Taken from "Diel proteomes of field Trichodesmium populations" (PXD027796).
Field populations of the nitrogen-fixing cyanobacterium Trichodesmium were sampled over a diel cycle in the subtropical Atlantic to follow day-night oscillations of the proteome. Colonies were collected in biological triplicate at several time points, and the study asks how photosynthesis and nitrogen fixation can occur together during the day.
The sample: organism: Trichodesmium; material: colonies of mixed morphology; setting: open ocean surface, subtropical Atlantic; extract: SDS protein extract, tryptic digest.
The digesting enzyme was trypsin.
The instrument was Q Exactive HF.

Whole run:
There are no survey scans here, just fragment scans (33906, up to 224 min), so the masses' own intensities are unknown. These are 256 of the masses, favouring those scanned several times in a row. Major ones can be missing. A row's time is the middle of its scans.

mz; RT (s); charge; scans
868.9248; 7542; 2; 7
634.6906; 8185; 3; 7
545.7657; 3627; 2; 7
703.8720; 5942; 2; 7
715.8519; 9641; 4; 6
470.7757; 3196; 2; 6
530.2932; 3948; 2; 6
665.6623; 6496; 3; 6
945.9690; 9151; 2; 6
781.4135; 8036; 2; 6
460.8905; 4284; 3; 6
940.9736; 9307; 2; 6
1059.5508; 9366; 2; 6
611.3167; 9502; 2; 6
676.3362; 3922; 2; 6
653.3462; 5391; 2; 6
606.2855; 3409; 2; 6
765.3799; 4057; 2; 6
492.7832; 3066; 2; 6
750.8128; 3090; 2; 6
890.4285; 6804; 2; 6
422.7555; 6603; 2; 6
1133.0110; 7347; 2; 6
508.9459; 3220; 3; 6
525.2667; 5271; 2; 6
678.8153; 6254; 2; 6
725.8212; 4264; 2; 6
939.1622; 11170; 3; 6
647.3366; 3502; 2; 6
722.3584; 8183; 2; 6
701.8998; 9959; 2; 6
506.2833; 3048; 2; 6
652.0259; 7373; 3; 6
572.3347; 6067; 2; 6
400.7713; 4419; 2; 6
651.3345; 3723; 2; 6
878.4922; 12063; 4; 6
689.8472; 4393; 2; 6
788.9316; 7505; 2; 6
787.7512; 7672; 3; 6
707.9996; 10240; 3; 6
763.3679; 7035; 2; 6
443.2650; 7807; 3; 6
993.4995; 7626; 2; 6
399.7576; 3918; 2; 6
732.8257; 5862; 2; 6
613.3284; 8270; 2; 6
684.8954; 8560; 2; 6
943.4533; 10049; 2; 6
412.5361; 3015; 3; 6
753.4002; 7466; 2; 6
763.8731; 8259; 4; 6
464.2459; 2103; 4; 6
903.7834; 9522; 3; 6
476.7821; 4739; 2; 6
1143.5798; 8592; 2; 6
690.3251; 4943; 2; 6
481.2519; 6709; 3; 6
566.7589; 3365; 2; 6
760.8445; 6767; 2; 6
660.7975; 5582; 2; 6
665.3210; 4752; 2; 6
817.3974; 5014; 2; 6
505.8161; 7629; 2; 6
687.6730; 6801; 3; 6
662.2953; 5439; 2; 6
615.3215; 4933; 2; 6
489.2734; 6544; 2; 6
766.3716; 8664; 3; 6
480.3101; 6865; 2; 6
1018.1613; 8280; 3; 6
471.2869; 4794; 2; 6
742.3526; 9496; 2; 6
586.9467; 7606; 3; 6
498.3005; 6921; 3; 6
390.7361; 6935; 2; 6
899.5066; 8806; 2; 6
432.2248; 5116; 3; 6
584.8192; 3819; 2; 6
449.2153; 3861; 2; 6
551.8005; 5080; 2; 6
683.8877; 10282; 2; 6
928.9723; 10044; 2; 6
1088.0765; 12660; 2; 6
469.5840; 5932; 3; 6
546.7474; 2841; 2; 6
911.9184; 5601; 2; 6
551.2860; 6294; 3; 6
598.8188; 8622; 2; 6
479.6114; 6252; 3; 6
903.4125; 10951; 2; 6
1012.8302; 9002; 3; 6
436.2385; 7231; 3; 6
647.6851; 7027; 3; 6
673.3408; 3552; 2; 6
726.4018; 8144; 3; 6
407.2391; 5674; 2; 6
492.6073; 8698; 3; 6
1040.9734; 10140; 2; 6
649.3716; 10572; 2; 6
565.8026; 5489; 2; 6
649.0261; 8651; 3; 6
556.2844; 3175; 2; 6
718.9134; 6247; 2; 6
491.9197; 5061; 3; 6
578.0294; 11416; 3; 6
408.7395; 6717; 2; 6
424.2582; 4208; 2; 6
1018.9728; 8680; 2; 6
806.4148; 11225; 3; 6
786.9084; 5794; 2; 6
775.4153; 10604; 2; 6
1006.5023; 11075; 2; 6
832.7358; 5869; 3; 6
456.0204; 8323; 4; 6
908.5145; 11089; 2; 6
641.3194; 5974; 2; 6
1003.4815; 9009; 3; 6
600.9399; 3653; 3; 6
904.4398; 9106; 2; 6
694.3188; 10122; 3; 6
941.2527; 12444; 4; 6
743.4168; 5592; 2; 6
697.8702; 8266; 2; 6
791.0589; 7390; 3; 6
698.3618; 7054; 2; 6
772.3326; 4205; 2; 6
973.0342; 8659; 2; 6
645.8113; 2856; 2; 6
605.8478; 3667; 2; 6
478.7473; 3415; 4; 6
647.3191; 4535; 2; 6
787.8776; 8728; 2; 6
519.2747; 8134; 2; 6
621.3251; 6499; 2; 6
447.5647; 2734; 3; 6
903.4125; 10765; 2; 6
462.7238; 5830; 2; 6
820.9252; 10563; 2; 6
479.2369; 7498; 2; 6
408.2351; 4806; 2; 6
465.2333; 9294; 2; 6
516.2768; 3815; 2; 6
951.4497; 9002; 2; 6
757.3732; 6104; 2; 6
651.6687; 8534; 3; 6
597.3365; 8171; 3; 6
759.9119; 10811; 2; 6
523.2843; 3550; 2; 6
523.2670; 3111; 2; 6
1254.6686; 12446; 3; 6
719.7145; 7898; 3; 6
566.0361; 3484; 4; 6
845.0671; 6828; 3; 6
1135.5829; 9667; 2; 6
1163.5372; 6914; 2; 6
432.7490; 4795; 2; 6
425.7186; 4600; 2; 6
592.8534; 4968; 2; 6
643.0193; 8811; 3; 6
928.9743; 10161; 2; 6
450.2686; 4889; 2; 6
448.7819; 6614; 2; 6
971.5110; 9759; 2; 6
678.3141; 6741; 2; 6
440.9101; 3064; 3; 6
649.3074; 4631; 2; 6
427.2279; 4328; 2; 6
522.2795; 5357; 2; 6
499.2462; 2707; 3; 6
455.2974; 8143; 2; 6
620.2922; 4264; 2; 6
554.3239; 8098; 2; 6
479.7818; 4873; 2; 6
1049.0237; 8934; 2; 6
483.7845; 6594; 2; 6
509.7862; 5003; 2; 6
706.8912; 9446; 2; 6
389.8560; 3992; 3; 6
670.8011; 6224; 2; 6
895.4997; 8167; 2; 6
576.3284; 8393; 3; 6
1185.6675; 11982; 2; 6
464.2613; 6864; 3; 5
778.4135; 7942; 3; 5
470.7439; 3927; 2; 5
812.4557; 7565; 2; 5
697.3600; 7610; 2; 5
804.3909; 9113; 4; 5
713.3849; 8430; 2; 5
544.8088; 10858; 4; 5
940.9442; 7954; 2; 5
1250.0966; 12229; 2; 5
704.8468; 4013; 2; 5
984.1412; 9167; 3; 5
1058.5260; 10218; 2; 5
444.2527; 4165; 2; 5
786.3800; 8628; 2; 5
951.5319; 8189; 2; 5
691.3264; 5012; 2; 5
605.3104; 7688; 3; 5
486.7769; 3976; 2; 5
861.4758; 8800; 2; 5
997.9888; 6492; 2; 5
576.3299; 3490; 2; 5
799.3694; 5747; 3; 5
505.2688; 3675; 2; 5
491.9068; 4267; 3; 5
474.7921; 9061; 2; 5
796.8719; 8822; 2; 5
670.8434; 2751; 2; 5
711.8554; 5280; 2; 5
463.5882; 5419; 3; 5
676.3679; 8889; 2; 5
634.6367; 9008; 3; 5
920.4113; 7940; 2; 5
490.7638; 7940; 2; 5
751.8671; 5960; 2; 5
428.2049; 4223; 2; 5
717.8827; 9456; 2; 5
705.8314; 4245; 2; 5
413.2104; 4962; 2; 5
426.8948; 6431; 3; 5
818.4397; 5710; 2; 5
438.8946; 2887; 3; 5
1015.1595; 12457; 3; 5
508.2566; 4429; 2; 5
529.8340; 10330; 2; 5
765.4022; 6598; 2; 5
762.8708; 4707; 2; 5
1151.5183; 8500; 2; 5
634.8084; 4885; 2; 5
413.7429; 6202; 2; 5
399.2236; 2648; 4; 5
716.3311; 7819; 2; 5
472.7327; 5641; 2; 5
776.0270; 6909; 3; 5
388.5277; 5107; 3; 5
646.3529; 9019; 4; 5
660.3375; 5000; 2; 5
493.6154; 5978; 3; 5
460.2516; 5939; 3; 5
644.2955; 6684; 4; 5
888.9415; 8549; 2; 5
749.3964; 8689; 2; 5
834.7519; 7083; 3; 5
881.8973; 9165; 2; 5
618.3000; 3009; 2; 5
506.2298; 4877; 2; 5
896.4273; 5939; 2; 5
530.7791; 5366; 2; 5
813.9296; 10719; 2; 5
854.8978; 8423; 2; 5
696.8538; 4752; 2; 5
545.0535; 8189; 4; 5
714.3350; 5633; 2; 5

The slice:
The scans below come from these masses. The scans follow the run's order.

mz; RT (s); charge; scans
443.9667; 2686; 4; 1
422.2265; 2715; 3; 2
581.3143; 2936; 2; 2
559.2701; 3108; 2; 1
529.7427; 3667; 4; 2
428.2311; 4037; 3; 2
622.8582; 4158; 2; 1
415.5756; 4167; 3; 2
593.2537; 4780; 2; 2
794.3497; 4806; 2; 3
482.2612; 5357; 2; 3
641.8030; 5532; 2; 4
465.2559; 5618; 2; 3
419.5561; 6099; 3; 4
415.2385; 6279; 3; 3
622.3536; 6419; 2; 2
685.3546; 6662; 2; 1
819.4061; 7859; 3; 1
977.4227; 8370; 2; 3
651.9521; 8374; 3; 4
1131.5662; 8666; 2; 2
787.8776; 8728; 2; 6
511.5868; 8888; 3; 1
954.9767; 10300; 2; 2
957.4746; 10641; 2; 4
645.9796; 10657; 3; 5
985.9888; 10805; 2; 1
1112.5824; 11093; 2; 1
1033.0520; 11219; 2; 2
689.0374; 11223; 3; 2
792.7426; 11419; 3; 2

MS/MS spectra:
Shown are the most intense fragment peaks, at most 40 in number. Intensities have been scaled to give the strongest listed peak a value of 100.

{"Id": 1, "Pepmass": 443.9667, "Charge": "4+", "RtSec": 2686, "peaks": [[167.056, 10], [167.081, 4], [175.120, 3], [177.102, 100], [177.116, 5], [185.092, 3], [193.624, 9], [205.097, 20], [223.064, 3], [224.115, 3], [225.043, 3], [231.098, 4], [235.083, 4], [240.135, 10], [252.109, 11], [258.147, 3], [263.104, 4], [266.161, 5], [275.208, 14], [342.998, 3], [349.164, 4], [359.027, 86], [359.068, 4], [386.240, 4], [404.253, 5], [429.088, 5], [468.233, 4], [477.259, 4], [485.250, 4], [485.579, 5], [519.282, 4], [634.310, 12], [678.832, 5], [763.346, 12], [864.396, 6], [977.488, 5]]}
Annotation:
275.208	y_2
404.253	y_3
519.282	y_4
634.310	y_5
763.346	y_6
864.396	y_7
977.488	y_8
678.832	y_11^2
485.250	y_12^3
205.097	b_2
386.240	y_3-H2O
193.624	y_3-H2O^2
177.102	a_2
224.115	int(NH-CO)
231.098	int(TE)
240.135	int(EK-H2O)
252.109	int(NH)
258.147	int(EK)
263.104	int(FD)
266.161	int(HK)
349.164	int(PNH)
477.259	int(PNHK)
Matches:
1. GFDPNHKITEDDEKK (0.99)

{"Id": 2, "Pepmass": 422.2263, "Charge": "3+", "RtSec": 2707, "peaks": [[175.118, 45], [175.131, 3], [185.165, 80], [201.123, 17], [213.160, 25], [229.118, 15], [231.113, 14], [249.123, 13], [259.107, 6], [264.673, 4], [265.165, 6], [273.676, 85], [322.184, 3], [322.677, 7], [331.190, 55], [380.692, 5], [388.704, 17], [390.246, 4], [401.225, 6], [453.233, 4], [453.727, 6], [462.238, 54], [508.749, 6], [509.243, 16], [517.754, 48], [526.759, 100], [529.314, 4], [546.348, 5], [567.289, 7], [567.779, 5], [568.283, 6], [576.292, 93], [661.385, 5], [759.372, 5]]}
Annotation:
175.118	y_1
546.348	y_4
273.676	y_4^2
331.190	y_5^2
388.704	y_6^2
462.238	y_7^2
526.759	y_8^2
576.292	y_9^2
213.160	b_2
401.225	y_3-NH3
264.673	y_4-H2O^2
265.165	y_4-NH3^2
322.184	y_5-H2O^2
322.677	y_5-NH3^2
759.372	y_6-NH3
453.233	y_7-H2O^2
453.727	y_7-NH3^2
517.754	y_8-H2O^2
567.289	y_9-H2O^2
567.779	y_9-NH3^2
185.165	a_2
201.123	int(VE-CO)
229.118	int(VE)
568.283	y_9-NH3^2 13C
Matches:
1. IVEFDDKSRR (0.99)

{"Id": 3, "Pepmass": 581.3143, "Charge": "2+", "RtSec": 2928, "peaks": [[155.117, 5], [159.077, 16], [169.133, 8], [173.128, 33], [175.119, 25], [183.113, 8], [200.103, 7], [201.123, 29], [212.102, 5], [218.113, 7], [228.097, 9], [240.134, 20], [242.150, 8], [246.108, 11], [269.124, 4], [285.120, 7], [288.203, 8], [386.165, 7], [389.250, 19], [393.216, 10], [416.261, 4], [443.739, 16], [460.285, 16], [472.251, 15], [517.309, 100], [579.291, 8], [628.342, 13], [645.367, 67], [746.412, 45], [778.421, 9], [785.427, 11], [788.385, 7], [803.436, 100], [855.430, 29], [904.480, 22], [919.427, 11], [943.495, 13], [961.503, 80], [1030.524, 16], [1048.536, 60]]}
Annotation:
175.119	y_1
288.203	y_2
389.250	y_3
460.285	y_4
517.309	y_5
645.367	y_6
746.412	y_7
803.436	y_8
904.480	y_9
961.503	y_10
1048.536	y_11
201.123	b_2
628.342	y_6-NH3
785.427	y_8-H2O
393.216	y_8-H2O^2
443.739	y_9-H2O^2
943.495	y_10-H2O
472.251	y_10-H2O^2
1030.524	y_11-H2O
183.113	b_2-H2O
240.134	b_3-H2O
173.128	a_2
159.077	int(GT)
228.097	int(SGT-H2O)
246.108	int(SGT)
Matches:
1. LSGTGTQGATLR (0.99)

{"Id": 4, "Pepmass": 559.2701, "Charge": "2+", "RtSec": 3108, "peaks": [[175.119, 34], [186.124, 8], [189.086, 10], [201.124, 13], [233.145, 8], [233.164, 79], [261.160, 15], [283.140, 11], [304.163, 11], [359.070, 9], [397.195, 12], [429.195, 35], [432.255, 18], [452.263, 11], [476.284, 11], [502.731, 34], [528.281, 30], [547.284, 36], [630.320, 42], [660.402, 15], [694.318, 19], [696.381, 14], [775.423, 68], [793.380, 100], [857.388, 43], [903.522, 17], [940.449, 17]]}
Annotation:
175.119	y_1
304.163	y_2
432.255	y_3
547.284	y_4
694.318	y_5
857.388	y_6
429.195	y_6^2
502.731	y_7^2
261.160	b_2
630.320	y_5-CH4SO
793.380	y_6-CH4SO
397.195	y_6-CH4SO^2
940.449	y_7-CH4SO
233.164	a_2
Matches:
1. IFYM[+15.9949]DKER (0.99)

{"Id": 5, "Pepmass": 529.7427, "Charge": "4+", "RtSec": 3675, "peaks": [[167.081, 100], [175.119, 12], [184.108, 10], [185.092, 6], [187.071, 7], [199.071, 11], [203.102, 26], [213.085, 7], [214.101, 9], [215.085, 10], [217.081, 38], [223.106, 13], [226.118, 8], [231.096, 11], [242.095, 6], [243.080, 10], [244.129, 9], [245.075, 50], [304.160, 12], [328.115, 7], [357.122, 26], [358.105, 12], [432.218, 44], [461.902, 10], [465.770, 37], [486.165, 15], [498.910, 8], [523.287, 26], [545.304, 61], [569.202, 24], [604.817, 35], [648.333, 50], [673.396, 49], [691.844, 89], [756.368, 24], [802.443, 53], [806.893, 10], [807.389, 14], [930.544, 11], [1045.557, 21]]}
Annotation:
175.119	y_1
304.160	y_2
432.218	y_3
545.304	y_4
673.396	y_5
802.443	y_6
930.544	y_7
465.770	y_7^2
1045.557	y_8
523.287	y_8^2
604.817	y_9^2
648.333	y_10^2
691.844	y_11^2
242.095	b_2-H2O
243.080	b_2-NH3
199.071	int(TD-H2O)
203.102	int(ET-CO)
213.085	int(ET-H2O)
217.081	int(TD)
231.096	int(ET)
244.129	int(DK)
Matches:
1. QMEETDSSYDKEKLQER (0.99)

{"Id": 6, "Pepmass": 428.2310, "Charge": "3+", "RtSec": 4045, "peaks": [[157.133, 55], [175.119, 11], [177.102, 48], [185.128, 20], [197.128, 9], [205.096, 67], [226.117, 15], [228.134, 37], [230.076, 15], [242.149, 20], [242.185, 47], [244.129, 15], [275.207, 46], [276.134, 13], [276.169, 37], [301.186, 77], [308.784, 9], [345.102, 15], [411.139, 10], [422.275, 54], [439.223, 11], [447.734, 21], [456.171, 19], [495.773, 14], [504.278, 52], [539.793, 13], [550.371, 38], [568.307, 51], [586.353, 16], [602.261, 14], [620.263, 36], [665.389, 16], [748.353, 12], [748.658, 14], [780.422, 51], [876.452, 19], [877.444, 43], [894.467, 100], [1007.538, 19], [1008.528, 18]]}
Annotation:
275.207	y_2
422.275	y_3
550.371	y_4
665.389	y_5
780.422	y_6
894.467	y_7
447.734	y_7^2
1007.538	y_8
504.278	y_8^2
539.793	y_9^2
568.307	y_10^2
205.096	b_2
276.134	b_3
876.452	y_7-H2O
877.444	y_7-NH3
439.223	y_7-NH3^2
495.773	y_8-NH3^2
177.102	a_2
157.133	int(AL-CO)
185.128	int(AL)
228.134	int(LN)
230.076	int(ND)
242.149	int(GAL)
244.129	int(DK)
276.169	int(KF)
345.102	int(NDD)
Matches:
1. FGALNDDKFKK (0.99)

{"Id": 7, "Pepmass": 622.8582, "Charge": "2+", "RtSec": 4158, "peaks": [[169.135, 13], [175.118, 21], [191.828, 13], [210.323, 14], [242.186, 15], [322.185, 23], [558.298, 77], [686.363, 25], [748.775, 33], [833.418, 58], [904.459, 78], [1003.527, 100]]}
Annotation:
175.118	y_1
558.298	y_5
686.363	y_6
833.418	y_7
904.459	y_8
1003.527	y_9
242.186	b_2
Matches:
1. KIVAFQPTNAR (0.99)

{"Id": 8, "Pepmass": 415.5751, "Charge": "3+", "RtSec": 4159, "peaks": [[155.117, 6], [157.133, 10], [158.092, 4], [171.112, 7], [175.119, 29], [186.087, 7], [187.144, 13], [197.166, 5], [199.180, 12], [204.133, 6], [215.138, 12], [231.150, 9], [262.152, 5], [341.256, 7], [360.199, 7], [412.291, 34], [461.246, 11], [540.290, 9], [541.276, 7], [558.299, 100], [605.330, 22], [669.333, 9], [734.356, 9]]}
Annotation:
175.119	y_1
360.199	y_3
461.246	y_4
558.299	y_5
341.256	b_3
412.291	b_4
158.092	y_1-NH3
540.290	y_5-H2O
541.276	y_5-NH3
669.333	y_6-NH3
171.112	int(VA)
186.087	int(NA)
Matches:
1. KIVAFQPTNAR (0.99)

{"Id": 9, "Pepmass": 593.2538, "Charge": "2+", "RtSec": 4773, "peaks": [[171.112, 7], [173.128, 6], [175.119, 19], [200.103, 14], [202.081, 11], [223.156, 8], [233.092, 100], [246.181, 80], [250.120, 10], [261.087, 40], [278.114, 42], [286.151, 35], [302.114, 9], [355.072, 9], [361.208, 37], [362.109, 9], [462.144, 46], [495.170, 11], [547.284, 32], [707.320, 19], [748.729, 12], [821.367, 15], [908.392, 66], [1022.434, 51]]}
Annotation:
246.181	y_2
361.208	y_3
547.284	y_4
707.320	y_5
821.367	y_6
908.392	y_7
1022.434	y_8
278.114	b_2
261.087	b_2-NH3
250.120	a_2
202.081	int(NS)
302.114	int(WD)
462.144	int(C[+57.0215]WD)
Matches:
1. YNSNC[+57.0215]WDVK (0.99)

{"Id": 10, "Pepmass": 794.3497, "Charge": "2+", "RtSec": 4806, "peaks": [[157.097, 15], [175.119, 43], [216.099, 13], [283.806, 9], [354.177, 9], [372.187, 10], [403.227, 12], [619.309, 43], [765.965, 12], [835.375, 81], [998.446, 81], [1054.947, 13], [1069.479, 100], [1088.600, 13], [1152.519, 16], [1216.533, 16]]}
Annotation:
175.119	y_1
403.227	y_3
619.309	y_5
835.375	y_7
998.446	y_8
1069.479	y_9
1216.533	y_10
157.097	b_2
372.187	b_4
1152.519	y_10-CH4SO
354.177	b_4-H2O
216.099	int(NT)
Matches:
1. GVNTM[+15.9949]AYSESEIDR (0.99)

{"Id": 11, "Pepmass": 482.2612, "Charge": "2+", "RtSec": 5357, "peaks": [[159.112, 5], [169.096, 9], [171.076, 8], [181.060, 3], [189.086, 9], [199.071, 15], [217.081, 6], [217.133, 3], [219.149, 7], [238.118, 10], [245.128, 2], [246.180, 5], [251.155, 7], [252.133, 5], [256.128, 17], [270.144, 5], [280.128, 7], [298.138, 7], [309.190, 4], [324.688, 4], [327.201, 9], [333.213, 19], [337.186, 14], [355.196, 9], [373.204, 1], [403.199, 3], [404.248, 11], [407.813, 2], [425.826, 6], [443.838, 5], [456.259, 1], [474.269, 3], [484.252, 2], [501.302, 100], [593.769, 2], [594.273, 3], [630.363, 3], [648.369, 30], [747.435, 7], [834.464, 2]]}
Annotation:
246.180	y_2
333.213	y_3
404.248	y_4
501.302	y_5
251.155	y_5^2
648.369	y_6
324.688	y_6^2
747.435	y_7
834.464	y_8
217.081	b_2
630.363	y_6-H2O
199.071	b_2-H2O
298.138	b_3-H2O
189.086	a_2
169.096	int(PA)
217.133	int(FP-CO)
238.118	int(PAS-H2O)
245.128	int(FP)
256.128	int(PAS)
355.196	int(PASV)
403.199	int(FPAS)
Matches:
1. ESVFPASVK (0.99)

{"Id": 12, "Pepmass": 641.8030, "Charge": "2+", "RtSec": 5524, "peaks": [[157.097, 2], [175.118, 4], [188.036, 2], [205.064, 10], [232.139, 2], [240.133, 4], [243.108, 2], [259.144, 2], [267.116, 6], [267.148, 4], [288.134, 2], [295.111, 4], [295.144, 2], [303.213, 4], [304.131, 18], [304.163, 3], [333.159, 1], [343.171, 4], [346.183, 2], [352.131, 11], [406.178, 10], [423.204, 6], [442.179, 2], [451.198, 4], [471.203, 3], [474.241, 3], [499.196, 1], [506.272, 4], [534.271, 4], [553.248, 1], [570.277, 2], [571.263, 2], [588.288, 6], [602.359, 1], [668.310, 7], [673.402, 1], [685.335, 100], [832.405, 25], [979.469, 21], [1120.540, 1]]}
Annotation:
175.118	y_1
232.139	y_2
346.183	y_3
474.241	y_4
588.288	y_5
685.335	y_6
343.171	y_6^2
832.405	y_7
979.469	y_8
157.097	b_2
304.131	b_3
451.198	b_4
668.310	y_6-NH3
240.133	b_3-CH4SO
534.271	b_5-CH4SO
423.204	a_4
205.064	int(GM[+15.9949])
243.108	int(NQ)
267.116	int(M[+15.9949]F-CO)
267.148	int(FF-CO)
295.111	int(M[+15.9949]F)
295.144	int(FF)
352.131	int(GM[+15.9949]F)
442.179	int(M[+15.9949]FF)
499.196	int(GM[+15.9949]FF)
Matches:
1. VGM[+15.9949]FFPNQNGR (0.99)

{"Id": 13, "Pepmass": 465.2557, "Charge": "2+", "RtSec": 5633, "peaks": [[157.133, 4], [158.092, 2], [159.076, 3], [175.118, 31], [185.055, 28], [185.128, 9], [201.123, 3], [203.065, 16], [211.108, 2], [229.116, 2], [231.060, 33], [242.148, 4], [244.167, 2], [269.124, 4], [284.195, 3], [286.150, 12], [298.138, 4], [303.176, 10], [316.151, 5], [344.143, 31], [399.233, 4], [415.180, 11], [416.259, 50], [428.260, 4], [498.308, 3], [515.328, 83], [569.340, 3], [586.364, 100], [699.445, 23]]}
Annotation:
175.118	y_1
303.176	y_2
416.259	y_3
515.328	y_4
586.364	y_5
699.445	y_6
231.060	b_2
344.143	b_3
415.180	b_4
158.092	y_1-NH3
286.150	y_2-NH3
399.233	y_3-NH3
569.340	y_5-NH3
203.065	a_2
316.151	a_3
157.133	int(LA-CO)
185.128	int(LA)
201.123	int(DL-CO)
229.116	int(DL)
242.148	int(LQ)
284.195	int(LAV)
Matches:
1. DDLAVLQR (0.99)

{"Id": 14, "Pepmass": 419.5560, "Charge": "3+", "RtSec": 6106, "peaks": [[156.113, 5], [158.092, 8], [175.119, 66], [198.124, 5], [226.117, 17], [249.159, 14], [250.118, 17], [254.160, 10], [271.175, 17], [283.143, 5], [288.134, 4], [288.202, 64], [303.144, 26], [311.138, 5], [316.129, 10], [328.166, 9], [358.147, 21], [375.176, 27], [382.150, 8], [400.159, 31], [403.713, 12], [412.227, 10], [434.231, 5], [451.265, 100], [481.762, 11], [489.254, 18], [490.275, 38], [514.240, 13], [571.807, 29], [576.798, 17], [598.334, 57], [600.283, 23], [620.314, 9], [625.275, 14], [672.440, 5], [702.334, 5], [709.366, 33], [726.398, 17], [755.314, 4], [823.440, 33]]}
Annotation:
175.119	y_1
288.202	y_2
451.265	y_3
598.334	y_4
726.398	y_5
823.440	y_6
412.227	y_6^2
490.275	y_7^2
571.807	y_8^2
158.092	y_1-NH3
271.175	y_2-NH3
709.366	y_5-NH3
403.713	y_6-NH3^2
481.762	y_7-NH3^2
514.240	b_4-NH3
250.118	a_2
198.124	int(PQ-CO)
226.117	int(PQ)
254.160	int(RP)
283.143	int(FY-CO)
311.138	int(FY)
Matches:
1. NYRPQFYIR (0.99)

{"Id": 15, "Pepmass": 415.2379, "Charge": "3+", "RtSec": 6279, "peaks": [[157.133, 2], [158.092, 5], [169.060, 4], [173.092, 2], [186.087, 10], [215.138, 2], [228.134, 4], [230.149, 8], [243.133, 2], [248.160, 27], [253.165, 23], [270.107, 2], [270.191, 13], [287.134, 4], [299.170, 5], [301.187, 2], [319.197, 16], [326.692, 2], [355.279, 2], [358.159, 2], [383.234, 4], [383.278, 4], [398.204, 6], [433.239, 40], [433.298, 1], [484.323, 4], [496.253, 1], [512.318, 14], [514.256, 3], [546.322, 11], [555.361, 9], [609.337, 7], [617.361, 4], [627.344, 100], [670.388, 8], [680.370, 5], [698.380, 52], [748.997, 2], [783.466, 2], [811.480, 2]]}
Annotation:
248.160	y_2
319.197	y_3
433.239	y_4
546.322	y_5
617.361	y_6
270.191	b_2
383.278	b_3
512.318	b_4
627.344	b_5
698.380	b_6
230.149	y_2-H2O
301.187	y_3-H2O
253.165	b_2-NH3
609.337	b_5-H2O
680.370	b_6-H2O
355.279	a_3
484.323	a_4
670.388	a_6
158.092	int(NA-CO)
173.092	int(AT)
186.087	int(NA)
215.138	int(LE-CO)
228.134	int(IN)
243.133	int(LE)
287.134	int(NAT)
299.170	int(AIN)
358.159	int(LED)
Matches:
1. LRLEDAINATK (0.35)
2. LRIEDALNATK (0.35)
3. LRLEDALNATK (0.25)
The sequence fits with Ile and with Leu.

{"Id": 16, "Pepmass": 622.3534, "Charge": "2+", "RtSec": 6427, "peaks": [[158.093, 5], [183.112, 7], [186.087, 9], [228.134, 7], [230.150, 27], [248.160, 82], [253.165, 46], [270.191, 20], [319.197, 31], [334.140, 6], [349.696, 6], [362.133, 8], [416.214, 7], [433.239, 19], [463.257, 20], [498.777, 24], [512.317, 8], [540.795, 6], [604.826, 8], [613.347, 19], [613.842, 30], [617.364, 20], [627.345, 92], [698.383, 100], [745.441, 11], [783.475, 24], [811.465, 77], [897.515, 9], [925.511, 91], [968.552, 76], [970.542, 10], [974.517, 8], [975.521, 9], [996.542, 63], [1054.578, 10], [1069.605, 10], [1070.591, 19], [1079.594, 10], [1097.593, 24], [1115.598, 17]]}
Annotation:
248.160	y_2
319.197	y_3
433.239	y_4
617.364	y_6
974.517	y_9
270.191	b_2
512.317	b_4
627.345	b_5
698.383	b_6
349.696	b_6^2
811.465	b_7
925.511	b_8
463.257	b_8^2
996.542	b_9
498.777	b_9^2
1097.593	b_10
230.150	y_2-H2O
416.214	y_4-NH3
253.165	b_2-NH3
1079.594	b_10-H2O
783.475	a_7
897.515	a_8
968.552	a_9
1069.605	a_10
613.347	parent-H2O^2
613.842	parent-NH3^2
158.093	int(NA-CO)
186.087	int(NA)
228.134	int(IN)
975.521	y_9 13C
Matches:
1. LRLEDAINATK (0.35)
2. LRIEDALNATK (0.35)
3. LRLEDALNATK (0.25)
The sequence fits with Ile and with Leu.

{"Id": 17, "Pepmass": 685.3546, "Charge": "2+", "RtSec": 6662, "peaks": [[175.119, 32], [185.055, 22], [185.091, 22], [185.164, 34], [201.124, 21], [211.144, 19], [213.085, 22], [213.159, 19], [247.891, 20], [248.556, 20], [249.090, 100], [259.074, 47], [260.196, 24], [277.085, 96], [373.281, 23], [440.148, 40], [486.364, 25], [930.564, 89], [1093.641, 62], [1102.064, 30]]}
Annotation:
260.196	y_2
373.281	y_3
486.364	y_4
930.564	y_8
277.085	b_2
440.148	b_3
213.085	b_2-CH4SO
259.074	b_2-H2O
249.090	a_2
Matches:
1. M[+15.9949]EYSQTQLLLK (0.99)

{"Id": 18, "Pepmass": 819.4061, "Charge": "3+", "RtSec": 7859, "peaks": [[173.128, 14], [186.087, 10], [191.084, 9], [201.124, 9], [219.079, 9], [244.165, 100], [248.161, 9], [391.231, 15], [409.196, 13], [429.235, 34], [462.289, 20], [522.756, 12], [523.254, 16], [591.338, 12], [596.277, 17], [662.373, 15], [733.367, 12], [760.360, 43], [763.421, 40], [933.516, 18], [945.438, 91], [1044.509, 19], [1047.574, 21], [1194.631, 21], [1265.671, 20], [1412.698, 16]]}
Annotation:
248.161	y_2
462.289	y_4
591.338	y_5
662.373	y_6
763.421	y_7
933.516	y_9
1047.574	y_10
1194.631	y_11
1265.671	y_12
1412.698	y_13
760.360	b_8
409.196	b_9^2
945.438	b_10
1044.509	b_11
522.756	b_11^2
596.277	b_12^2
186.087	int(GQ)
191.084	int(M[+15.9949]A-CO)
219.079	int(M[+15.9949]A)
523.254	b_11^2 13C
Matches:
1. RGETASSAGQVM[+15.9949]AFNGLTAETLTK (0.99)

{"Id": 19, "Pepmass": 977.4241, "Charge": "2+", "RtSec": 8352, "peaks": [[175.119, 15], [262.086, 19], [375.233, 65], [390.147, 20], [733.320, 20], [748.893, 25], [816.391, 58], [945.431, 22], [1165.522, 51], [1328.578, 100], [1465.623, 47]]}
Annotation:
175.119	y_1
1165.522	y_9
1328.578	y_10
1465.623	y_11
733.320	y_11^2
262.086	b_2
390.147	b_4
945.431	parent-CH4SO^2
Matches:
1. NM[+15.9949]AGVHYFTDYYDSVR (0.90)

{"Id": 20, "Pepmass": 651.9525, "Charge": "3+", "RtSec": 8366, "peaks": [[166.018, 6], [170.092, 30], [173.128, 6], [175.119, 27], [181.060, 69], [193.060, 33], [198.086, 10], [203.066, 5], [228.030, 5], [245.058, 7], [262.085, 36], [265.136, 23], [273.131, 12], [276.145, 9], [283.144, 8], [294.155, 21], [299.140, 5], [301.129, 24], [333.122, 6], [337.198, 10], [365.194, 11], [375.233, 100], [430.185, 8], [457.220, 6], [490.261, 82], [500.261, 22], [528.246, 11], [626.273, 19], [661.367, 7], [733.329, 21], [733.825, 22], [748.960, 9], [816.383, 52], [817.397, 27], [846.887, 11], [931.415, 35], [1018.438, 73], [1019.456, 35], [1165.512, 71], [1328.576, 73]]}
Same neutral mass as scan 19, at another charge and at about the same time. Recurring here: that scan's b_2, y_1, y_9, y_10 and y_11^2.
Annotation:
175.119	y_1
1018.438	y_8
1165.512	y_9
1328.576	y_10
733.329	y_11^2
846.887	y_14^2
262.085	b_2
333.122	b_3
626.273	b_6
198.086	b_2-CH4SO
245.058	b_2-NH3
294.155	int(GVH)
365.194	int(AGVH)
457.220	int(GVHY)
733.825	y_11^2 13C
Matches:
1. NM[+15.9949]AGVHYFTDYYDSVR (0.90)

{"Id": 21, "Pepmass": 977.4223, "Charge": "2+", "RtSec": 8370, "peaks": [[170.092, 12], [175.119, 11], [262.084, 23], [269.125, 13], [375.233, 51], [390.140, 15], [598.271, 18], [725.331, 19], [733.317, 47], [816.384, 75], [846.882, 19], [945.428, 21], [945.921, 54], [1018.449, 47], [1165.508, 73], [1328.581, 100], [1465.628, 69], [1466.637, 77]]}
The same precursor as scan 19 and at about the same time. The peaks in common include that scan's b_2, b_4, y_1, y_9, y_10, y_11 and y_11^2.
Annotation:
175.119	y_1
1018.449	y_8
1165.508	y_9
1328.581	y_10
1465.628	y_11
733.317	y_11^2
846.882	y_14^2
262.084	b_2
390.140	b_4
269.125	b_3-CH4SO
725.331	b_7-CH4SO
1466.637	y_11 13C
Matches:
1. NM[+15.9949]AGVHYFTDYYDSVR (0.90)

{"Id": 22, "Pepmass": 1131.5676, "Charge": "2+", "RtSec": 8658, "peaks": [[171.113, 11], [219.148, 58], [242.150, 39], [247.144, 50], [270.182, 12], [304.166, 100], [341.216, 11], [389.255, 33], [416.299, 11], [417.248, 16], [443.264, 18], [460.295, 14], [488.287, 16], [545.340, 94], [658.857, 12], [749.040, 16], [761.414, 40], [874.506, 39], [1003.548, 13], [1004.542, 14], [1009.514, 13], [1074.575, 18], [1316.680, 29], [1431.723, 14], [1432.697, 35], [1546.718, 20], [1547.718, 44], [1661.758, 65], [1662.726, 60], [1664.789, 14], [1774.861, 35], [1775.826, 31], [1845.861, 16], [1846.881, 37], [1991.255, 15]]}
Annotation: none
Matches: no reliable match

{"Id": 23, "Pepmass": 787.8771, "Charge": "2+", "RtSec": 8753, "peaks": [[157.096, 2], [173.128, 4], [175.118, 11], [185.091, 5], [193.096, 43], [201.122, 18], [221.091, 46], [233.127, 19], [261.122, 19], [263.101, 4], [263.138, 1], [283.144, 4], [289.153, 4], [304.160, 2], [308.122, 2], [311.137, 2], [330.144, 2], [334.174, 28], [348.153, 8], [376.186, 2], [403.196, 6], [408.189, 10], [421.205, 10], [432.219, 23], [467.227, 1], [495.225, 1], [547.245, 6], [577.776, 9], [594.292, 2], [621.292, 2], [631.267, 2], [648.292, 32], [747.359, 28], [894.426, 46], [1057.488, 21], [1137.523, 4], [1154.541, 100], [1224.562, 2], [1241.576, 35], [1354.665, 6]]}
Annotation:
175.118	y_1
304.160	y_2
432.219	y_3
547.245	y_4
648.292	y_5
747.359	y_6
894.426	y_7
1057.488	y_8
1154.541	y_9
577.776	y_9^2
1241.576	y_10
621.292	y_10^2
1354.665	y_11
221.091	b_2
334.174	b_3
421.205	b_4
631.267	y_5-NH3
1137.523	y_9-NH3
403.196	b_4-H2O
193.096	a_2
157.096	int(SP-CO)
173.128	int(LS-CO)
185.091	int(SP)
201.122	int(LS)
233.127	int(PY-CO)
261.122	int(PY)
283.144	int(YF-CO)
311.137	int(YF)
330.144	int(SPY-H2O)
348.153	int(SPY)
408.189	int(PYF)
495.225	int(SPYF)
Matches:
1. GYLSPYFVTDQER (0.99)

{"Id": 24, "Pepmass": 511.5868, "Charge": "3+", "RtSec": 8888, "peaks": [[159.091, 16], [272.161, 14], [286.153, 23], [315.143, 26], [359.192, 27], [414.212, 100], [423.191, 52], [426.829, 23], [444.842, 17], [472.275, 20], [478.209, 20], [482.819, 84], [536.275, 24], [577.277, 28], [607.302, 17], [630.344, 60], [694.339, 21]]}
Annotation:
423.191	y_3
536.275	y_4
607.302	y_5
694.339	y_6
286.153	b_2
414.212	b_3
577.277	b_4
359.192	y_3-CH4SO
472.275	y_4-CH4SO
630.344	y_6-CH4SO
272.161	int(SAI)
315.143	int(WQ)
478.209	int(WQY)
159.091	Imm-W
Matches:
1. VWQYYVSAIM[+15.9949]EK (0.99)

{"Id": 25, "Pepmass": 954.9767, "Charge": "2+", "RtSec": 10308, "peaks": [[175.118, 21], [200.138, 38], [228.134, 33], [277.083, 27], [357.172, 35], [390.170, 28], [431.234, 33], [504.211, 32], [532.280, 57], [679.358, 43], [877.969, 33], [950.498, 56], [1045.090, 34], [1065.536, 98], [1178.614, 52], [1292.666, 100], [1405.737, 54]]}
Annotation: none
Matches: no reliable match

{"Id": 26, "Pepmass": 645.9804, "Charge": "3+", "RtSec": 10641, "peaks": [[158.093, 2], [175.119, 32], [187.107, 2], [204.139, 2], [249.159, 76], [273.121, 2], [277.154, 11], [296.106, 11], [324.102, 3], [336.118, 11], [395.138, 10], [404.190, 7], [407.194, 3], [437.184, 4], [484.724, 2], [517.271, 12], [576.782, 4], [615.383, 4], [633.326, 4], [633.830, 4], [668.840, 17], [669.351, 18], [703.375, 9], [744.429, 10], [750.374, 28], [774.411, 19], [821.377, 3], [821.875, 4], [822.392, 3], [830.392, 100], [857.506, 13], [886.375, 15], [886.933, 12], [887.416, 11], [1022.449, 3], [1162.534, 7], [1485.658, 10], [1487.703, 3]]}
Annotation:
175.119	y_1
404.190	y_3
517.271	y_4
703.375	y_6
774.411	y_7
484.724	y_9^2
576.782	y_11^2
633.326	y_12^2
668.840	y_13^2
750.374	y_14^2
830.392	y_15^2
886.933	y_16^2
277.154	b_2
437.184	b_3
1162.534	b_10
158.093	y_1-NH3
273.121	y_2-NH3
1022.449	y_10-NH3
821.377	y_15-H2O^2
821.875	y_15-NH3^2
249.159	a_2
187.107	int(SV)
296.106	int(C[+57.0215]Y-CO)
324.102	int(C[+57.0215]Y)
395.138	int(C[+57.0215]YA)
633.830	y_12^2 13C
Matches:
1. YIC[+57.0215]YALLAGDASVLNDR + a sodium ion in place of a proton (+21.982 Da) (site open) (0.90)

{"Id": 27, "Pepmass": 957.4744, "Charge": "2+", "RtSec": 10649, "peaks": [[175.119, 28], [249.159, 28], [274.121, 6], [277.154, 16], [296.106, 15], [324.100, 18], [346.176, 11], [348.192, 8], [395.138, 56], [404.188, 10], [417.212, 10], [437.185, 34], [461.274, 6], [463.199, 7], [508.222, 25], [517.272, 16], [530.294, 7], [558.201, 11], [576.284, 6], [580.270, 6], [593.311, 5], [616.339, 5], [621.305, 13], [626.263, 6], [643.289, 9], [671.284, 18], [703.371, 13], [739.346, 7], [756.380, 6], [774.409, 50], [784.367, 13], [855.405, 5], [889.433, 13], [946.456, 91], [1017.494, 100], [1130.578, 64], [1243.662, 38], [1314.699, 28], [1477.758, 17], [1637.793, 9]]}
Compared with scan 26, the neutral mass is about 21.99 Da lighter. The peaks in common include that scan's b_2, b_3, y_1, y_3, y_4, y_6 and y_7.
Annotation:
175.119	y_1
404.188	y_3
517.272	y_4
616.339	y_5
703.371	y_6
774.409	y_7
889.433	y_8
946.456	y_9
1017.494	y_10
1130.578	y_11
1243.662	y_12
1314.699	y_13
1477.758	y_14
1637.793	y_15
277.154	b_2
437.185	b_3
671.284	b_5
784.367	b_6
249.159	a_2
643.289	a_5
274.121	int(IC[+57.0215])
296.106	int(C[+57.0215]Y-CO)
324.100	int(C[+57.0215]Y)
348.192	int(YAL)
395.138	int(C[+57.0215]YA)
461.274	int(YALL)
508.222	int(IC[+57.0215]YA)
Matches:
1. YIC[+57.0215]YALLAGDASVLNDR (0.99)

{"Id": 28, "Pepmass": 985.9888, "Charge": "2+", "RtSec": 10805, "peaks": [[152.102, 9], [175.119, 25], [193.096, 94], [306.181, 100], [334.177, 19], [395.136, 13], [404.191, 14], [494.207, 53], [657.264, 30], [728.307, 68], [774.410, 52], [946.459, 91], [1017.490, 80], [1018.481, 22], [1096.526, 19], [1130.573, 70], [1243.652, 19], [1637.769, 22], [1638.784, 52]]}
Relative to scan 27, this peptide measures about 57.03 Da heavier. Shared peaks include scan 27's y_1, y_3, y_7, y_9, y_10, y_11, y_12 and y_15. Moved by the same mass: that scan's b_2 to 334.177, b_3 to 494.207, b_5 to 728.307.
Annotation:
175.119	y_1
404.191	y_3
774.410	y_7
946.459	y_9
1017.490	y_10
1130.573	y_11
1243.652	y_12
1637.769	y_15
334.177	b_2
494.207	b_3
657.264	b_4
728.307	b_5
193.096	a_1
306.181	a_2
395.136	int(C[+57.0215]YA)
Matches:
1. [+57.0215]-YIC[+57.0215]YALLAGDASVLNDR (0.75)

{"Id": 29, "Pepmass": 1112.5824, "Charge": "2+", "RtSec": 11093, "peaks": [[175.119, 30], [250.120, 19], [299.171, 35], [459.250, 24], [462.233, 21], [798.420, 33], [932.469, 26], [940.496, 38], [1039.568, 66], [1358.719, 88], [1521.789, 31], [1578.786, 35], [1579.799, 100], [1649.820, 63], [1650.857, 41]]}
Annotation:
175.119	y_1
459.250	y_3
798.420	y_6
940.496	y_8
1039.568	y_9
1358.719	y_12
1521.789	y_13
1578.786	y_14
1649.820	y_15
299.171	b_3
462.233	b_4
Matches:
1. LANYLAGYGYVVAAPEIFHR (0.99)

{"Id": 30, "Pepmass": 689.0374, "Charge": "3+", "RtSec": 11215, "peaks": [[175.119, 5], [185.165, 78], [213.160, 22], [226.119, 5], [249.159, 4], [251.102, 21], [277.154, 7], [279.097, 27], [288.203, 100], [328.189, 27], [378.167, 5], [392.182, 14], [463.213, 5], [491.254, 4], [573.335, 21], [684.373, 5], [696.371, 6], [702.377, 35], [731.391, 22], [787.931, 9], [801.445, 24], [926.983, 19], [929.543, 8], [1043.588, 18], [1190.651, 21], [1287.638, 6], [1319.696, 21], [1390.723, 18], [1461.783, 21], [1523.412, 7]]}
Annotation:
175.119	y_1
288.203	y_2
573.335	y_5
702.377	y_6
801.445	y_7
929.543	y_8
1043.588	y_9
1190.651	y_10
1319.696	y_11
1390.723	y_12
1461.783	y_13
731.391	y_13^2
787.931	y_14^2
926.983	y_16^2
213.160	b_2
328.189	b_3
491.254	b_4
684.373	y_6-H2O
185.165	a_2
249.159	int(YL-CO)
251.102	int(DY-CO)
277.154	int(YL)
279.097	int(DY)
378.167	int(VDY)
392.182	int(DYL)
Matches:
1. IVDYLAAEFNKVEGIDLR (0.99)

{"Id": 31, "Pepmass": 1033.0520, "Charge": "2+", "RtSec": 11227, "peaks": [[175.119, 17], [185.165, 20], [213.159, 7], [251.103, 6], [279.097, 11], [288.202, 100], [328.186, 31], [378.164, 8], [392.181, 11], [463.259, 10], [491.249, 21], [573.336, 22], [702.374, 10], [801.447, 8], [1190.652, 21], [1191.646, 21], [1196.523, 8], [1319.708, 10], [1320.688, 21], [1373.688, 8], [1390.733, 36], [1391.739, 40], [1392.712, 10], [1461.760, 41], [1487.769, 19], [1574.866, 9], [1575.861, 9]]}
The same neutral mass as scan 30, in a different charge state and at about the same time. The peaks in common include scan 30's y_2, y_5, y_6, y_7, y_10, y_11, y_12 and y_13.
Annotation:
175.119	y_1
288.202	y_2
573.336	y_5
702.374	y_6
801.447	y_7
1190.652	y_10
1319.708	y_11
1390.733	y_12
1461.760	y_13
1574.866	y_14
213.159	b_2
328.186	b_3
491.249	b_4
185.165	a_2
251.103	int(DY-CO)
279.097	int(DY)
378.164	int(VDY)
392.181	int(DYL)
1191.646	y_10 13C
1391.739	y_12 13C
1575.861	y_14 13C
Matches:
1. IVDYLAAEFNKVEGIDLR (0.99)

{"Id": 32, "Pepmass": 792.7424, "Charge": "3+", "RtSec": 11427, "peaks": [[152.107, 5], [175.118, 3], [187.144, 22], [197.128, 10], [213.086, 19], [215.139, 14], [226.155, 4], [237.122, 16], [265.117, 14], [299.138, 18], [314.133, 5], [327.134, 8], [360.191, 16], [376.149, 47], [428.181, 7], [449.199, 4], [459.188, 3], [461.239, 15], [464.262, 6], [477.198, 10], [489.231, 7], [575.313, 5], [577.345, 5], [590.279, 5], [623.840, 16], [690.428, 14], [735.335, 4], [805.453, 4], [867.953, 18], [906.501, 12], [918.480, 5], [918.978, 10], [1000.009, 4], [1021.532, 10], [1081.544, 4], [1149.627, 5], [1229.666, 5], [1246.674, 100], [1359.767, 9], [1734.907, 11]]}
Annotation:
175.118	y_1
464.262	y_4
577.345	y_5
690.428	y_6
805.453	y_7
906.501	y_8
1021.532	y_9
1149.627	y_10
575.313	y_10^2
1246.674	y_11
623.840	y_11^2
1359.767	y_12
1734.907	y_15
867.953	y_15^2
918.480	y_16^2
1000.009	y_17^2
1081.544	y_18^2
215.139	b_2
1229.666	y_11-NH3
197.128	b_2-H2O
360.191	b_3-H2O
187.144	a_2
213.086	int(PD)
226.155	int(PK)
237.122	int(TY-CO)
265.117	int(TY)
299.138	int(YY-CO)
314.133	int(TPD)
327.134	int(YY)
376.149	int(PDY)
428.181	int(TYY)
477.198	int(YTPD)
489.231	int(PDYI)
918.978	y_16^2 13C
Matches:
1. LTYYTPDYIPKDTDLLAAFR (0.99)

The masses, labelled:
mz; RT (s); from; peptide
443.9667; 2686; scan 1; GFDPNHKITEDDEKK
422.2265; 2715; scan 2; IVEFDDKSRR
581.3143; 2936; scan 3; LSGTGTQGATLR
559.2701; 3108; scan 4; IFYM[+15.9949]DKER
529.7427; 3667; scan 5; QMEETDSSYDKEKLQER
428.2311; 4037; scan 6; FGALNDDKFKK
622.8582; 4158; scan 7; KIVAFQPTNAR
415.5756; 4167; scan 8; KIVAFQPTNAR
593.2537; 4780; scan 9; YNSNC[+57.0215]WDVK
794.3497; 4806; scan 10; GVNTM[+15.9949]AYSESEIDR
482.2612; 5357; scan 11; ESVFPASVK
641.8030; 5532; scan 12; VGM[+15.9949]FFPNQNGR
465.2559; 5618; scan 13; DDLAVLQR
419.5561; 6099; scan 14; NYRPQFYIR
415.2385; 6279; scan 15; LRLEDAINATK (I or L uncertain)
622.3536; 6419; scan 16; LRLEDAINATK (I or L uncertain)
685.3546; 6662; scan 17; M[+15.9949]EYSQTQLLLK
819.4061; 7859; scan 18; RGETASSAGQVM[+15.9949]AFNGLTAETLTK
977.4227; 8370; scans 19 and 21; NM[+15.9949]AGVHYFTDYYDSVR
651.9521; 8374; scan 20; NM[+15.9949]AGVHYFTDYYDSVR
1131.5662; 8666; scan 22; unassigned
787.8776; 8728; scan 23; GYLSPYFVTDQER
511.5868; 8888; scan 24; VWQYYVSAIM[+15.9949]EK
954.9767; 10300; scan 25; unassigned
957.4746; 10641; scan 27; YIC[+57.0215]YALLAGDASVLNDR
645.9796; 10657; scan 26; YIC[+57.0215]YALLAGDASVLNDR plus a sodium ion in place of a proton (+21.982 Da), site not determined
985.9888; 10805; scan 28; [+57.0215]-YIC[+57.0215]YALLAGDASVLNDR (uncertain)
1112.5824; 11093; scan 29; LANYLAGYGYVVAAPEIFHR
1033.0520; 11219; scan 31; IVDYLAAEFNKVEGIDLR
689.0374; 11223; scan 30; IVDYLAAEFNKVEGIDLR
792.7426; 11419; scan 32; LTYYTPDYIPKDTDLLAAFR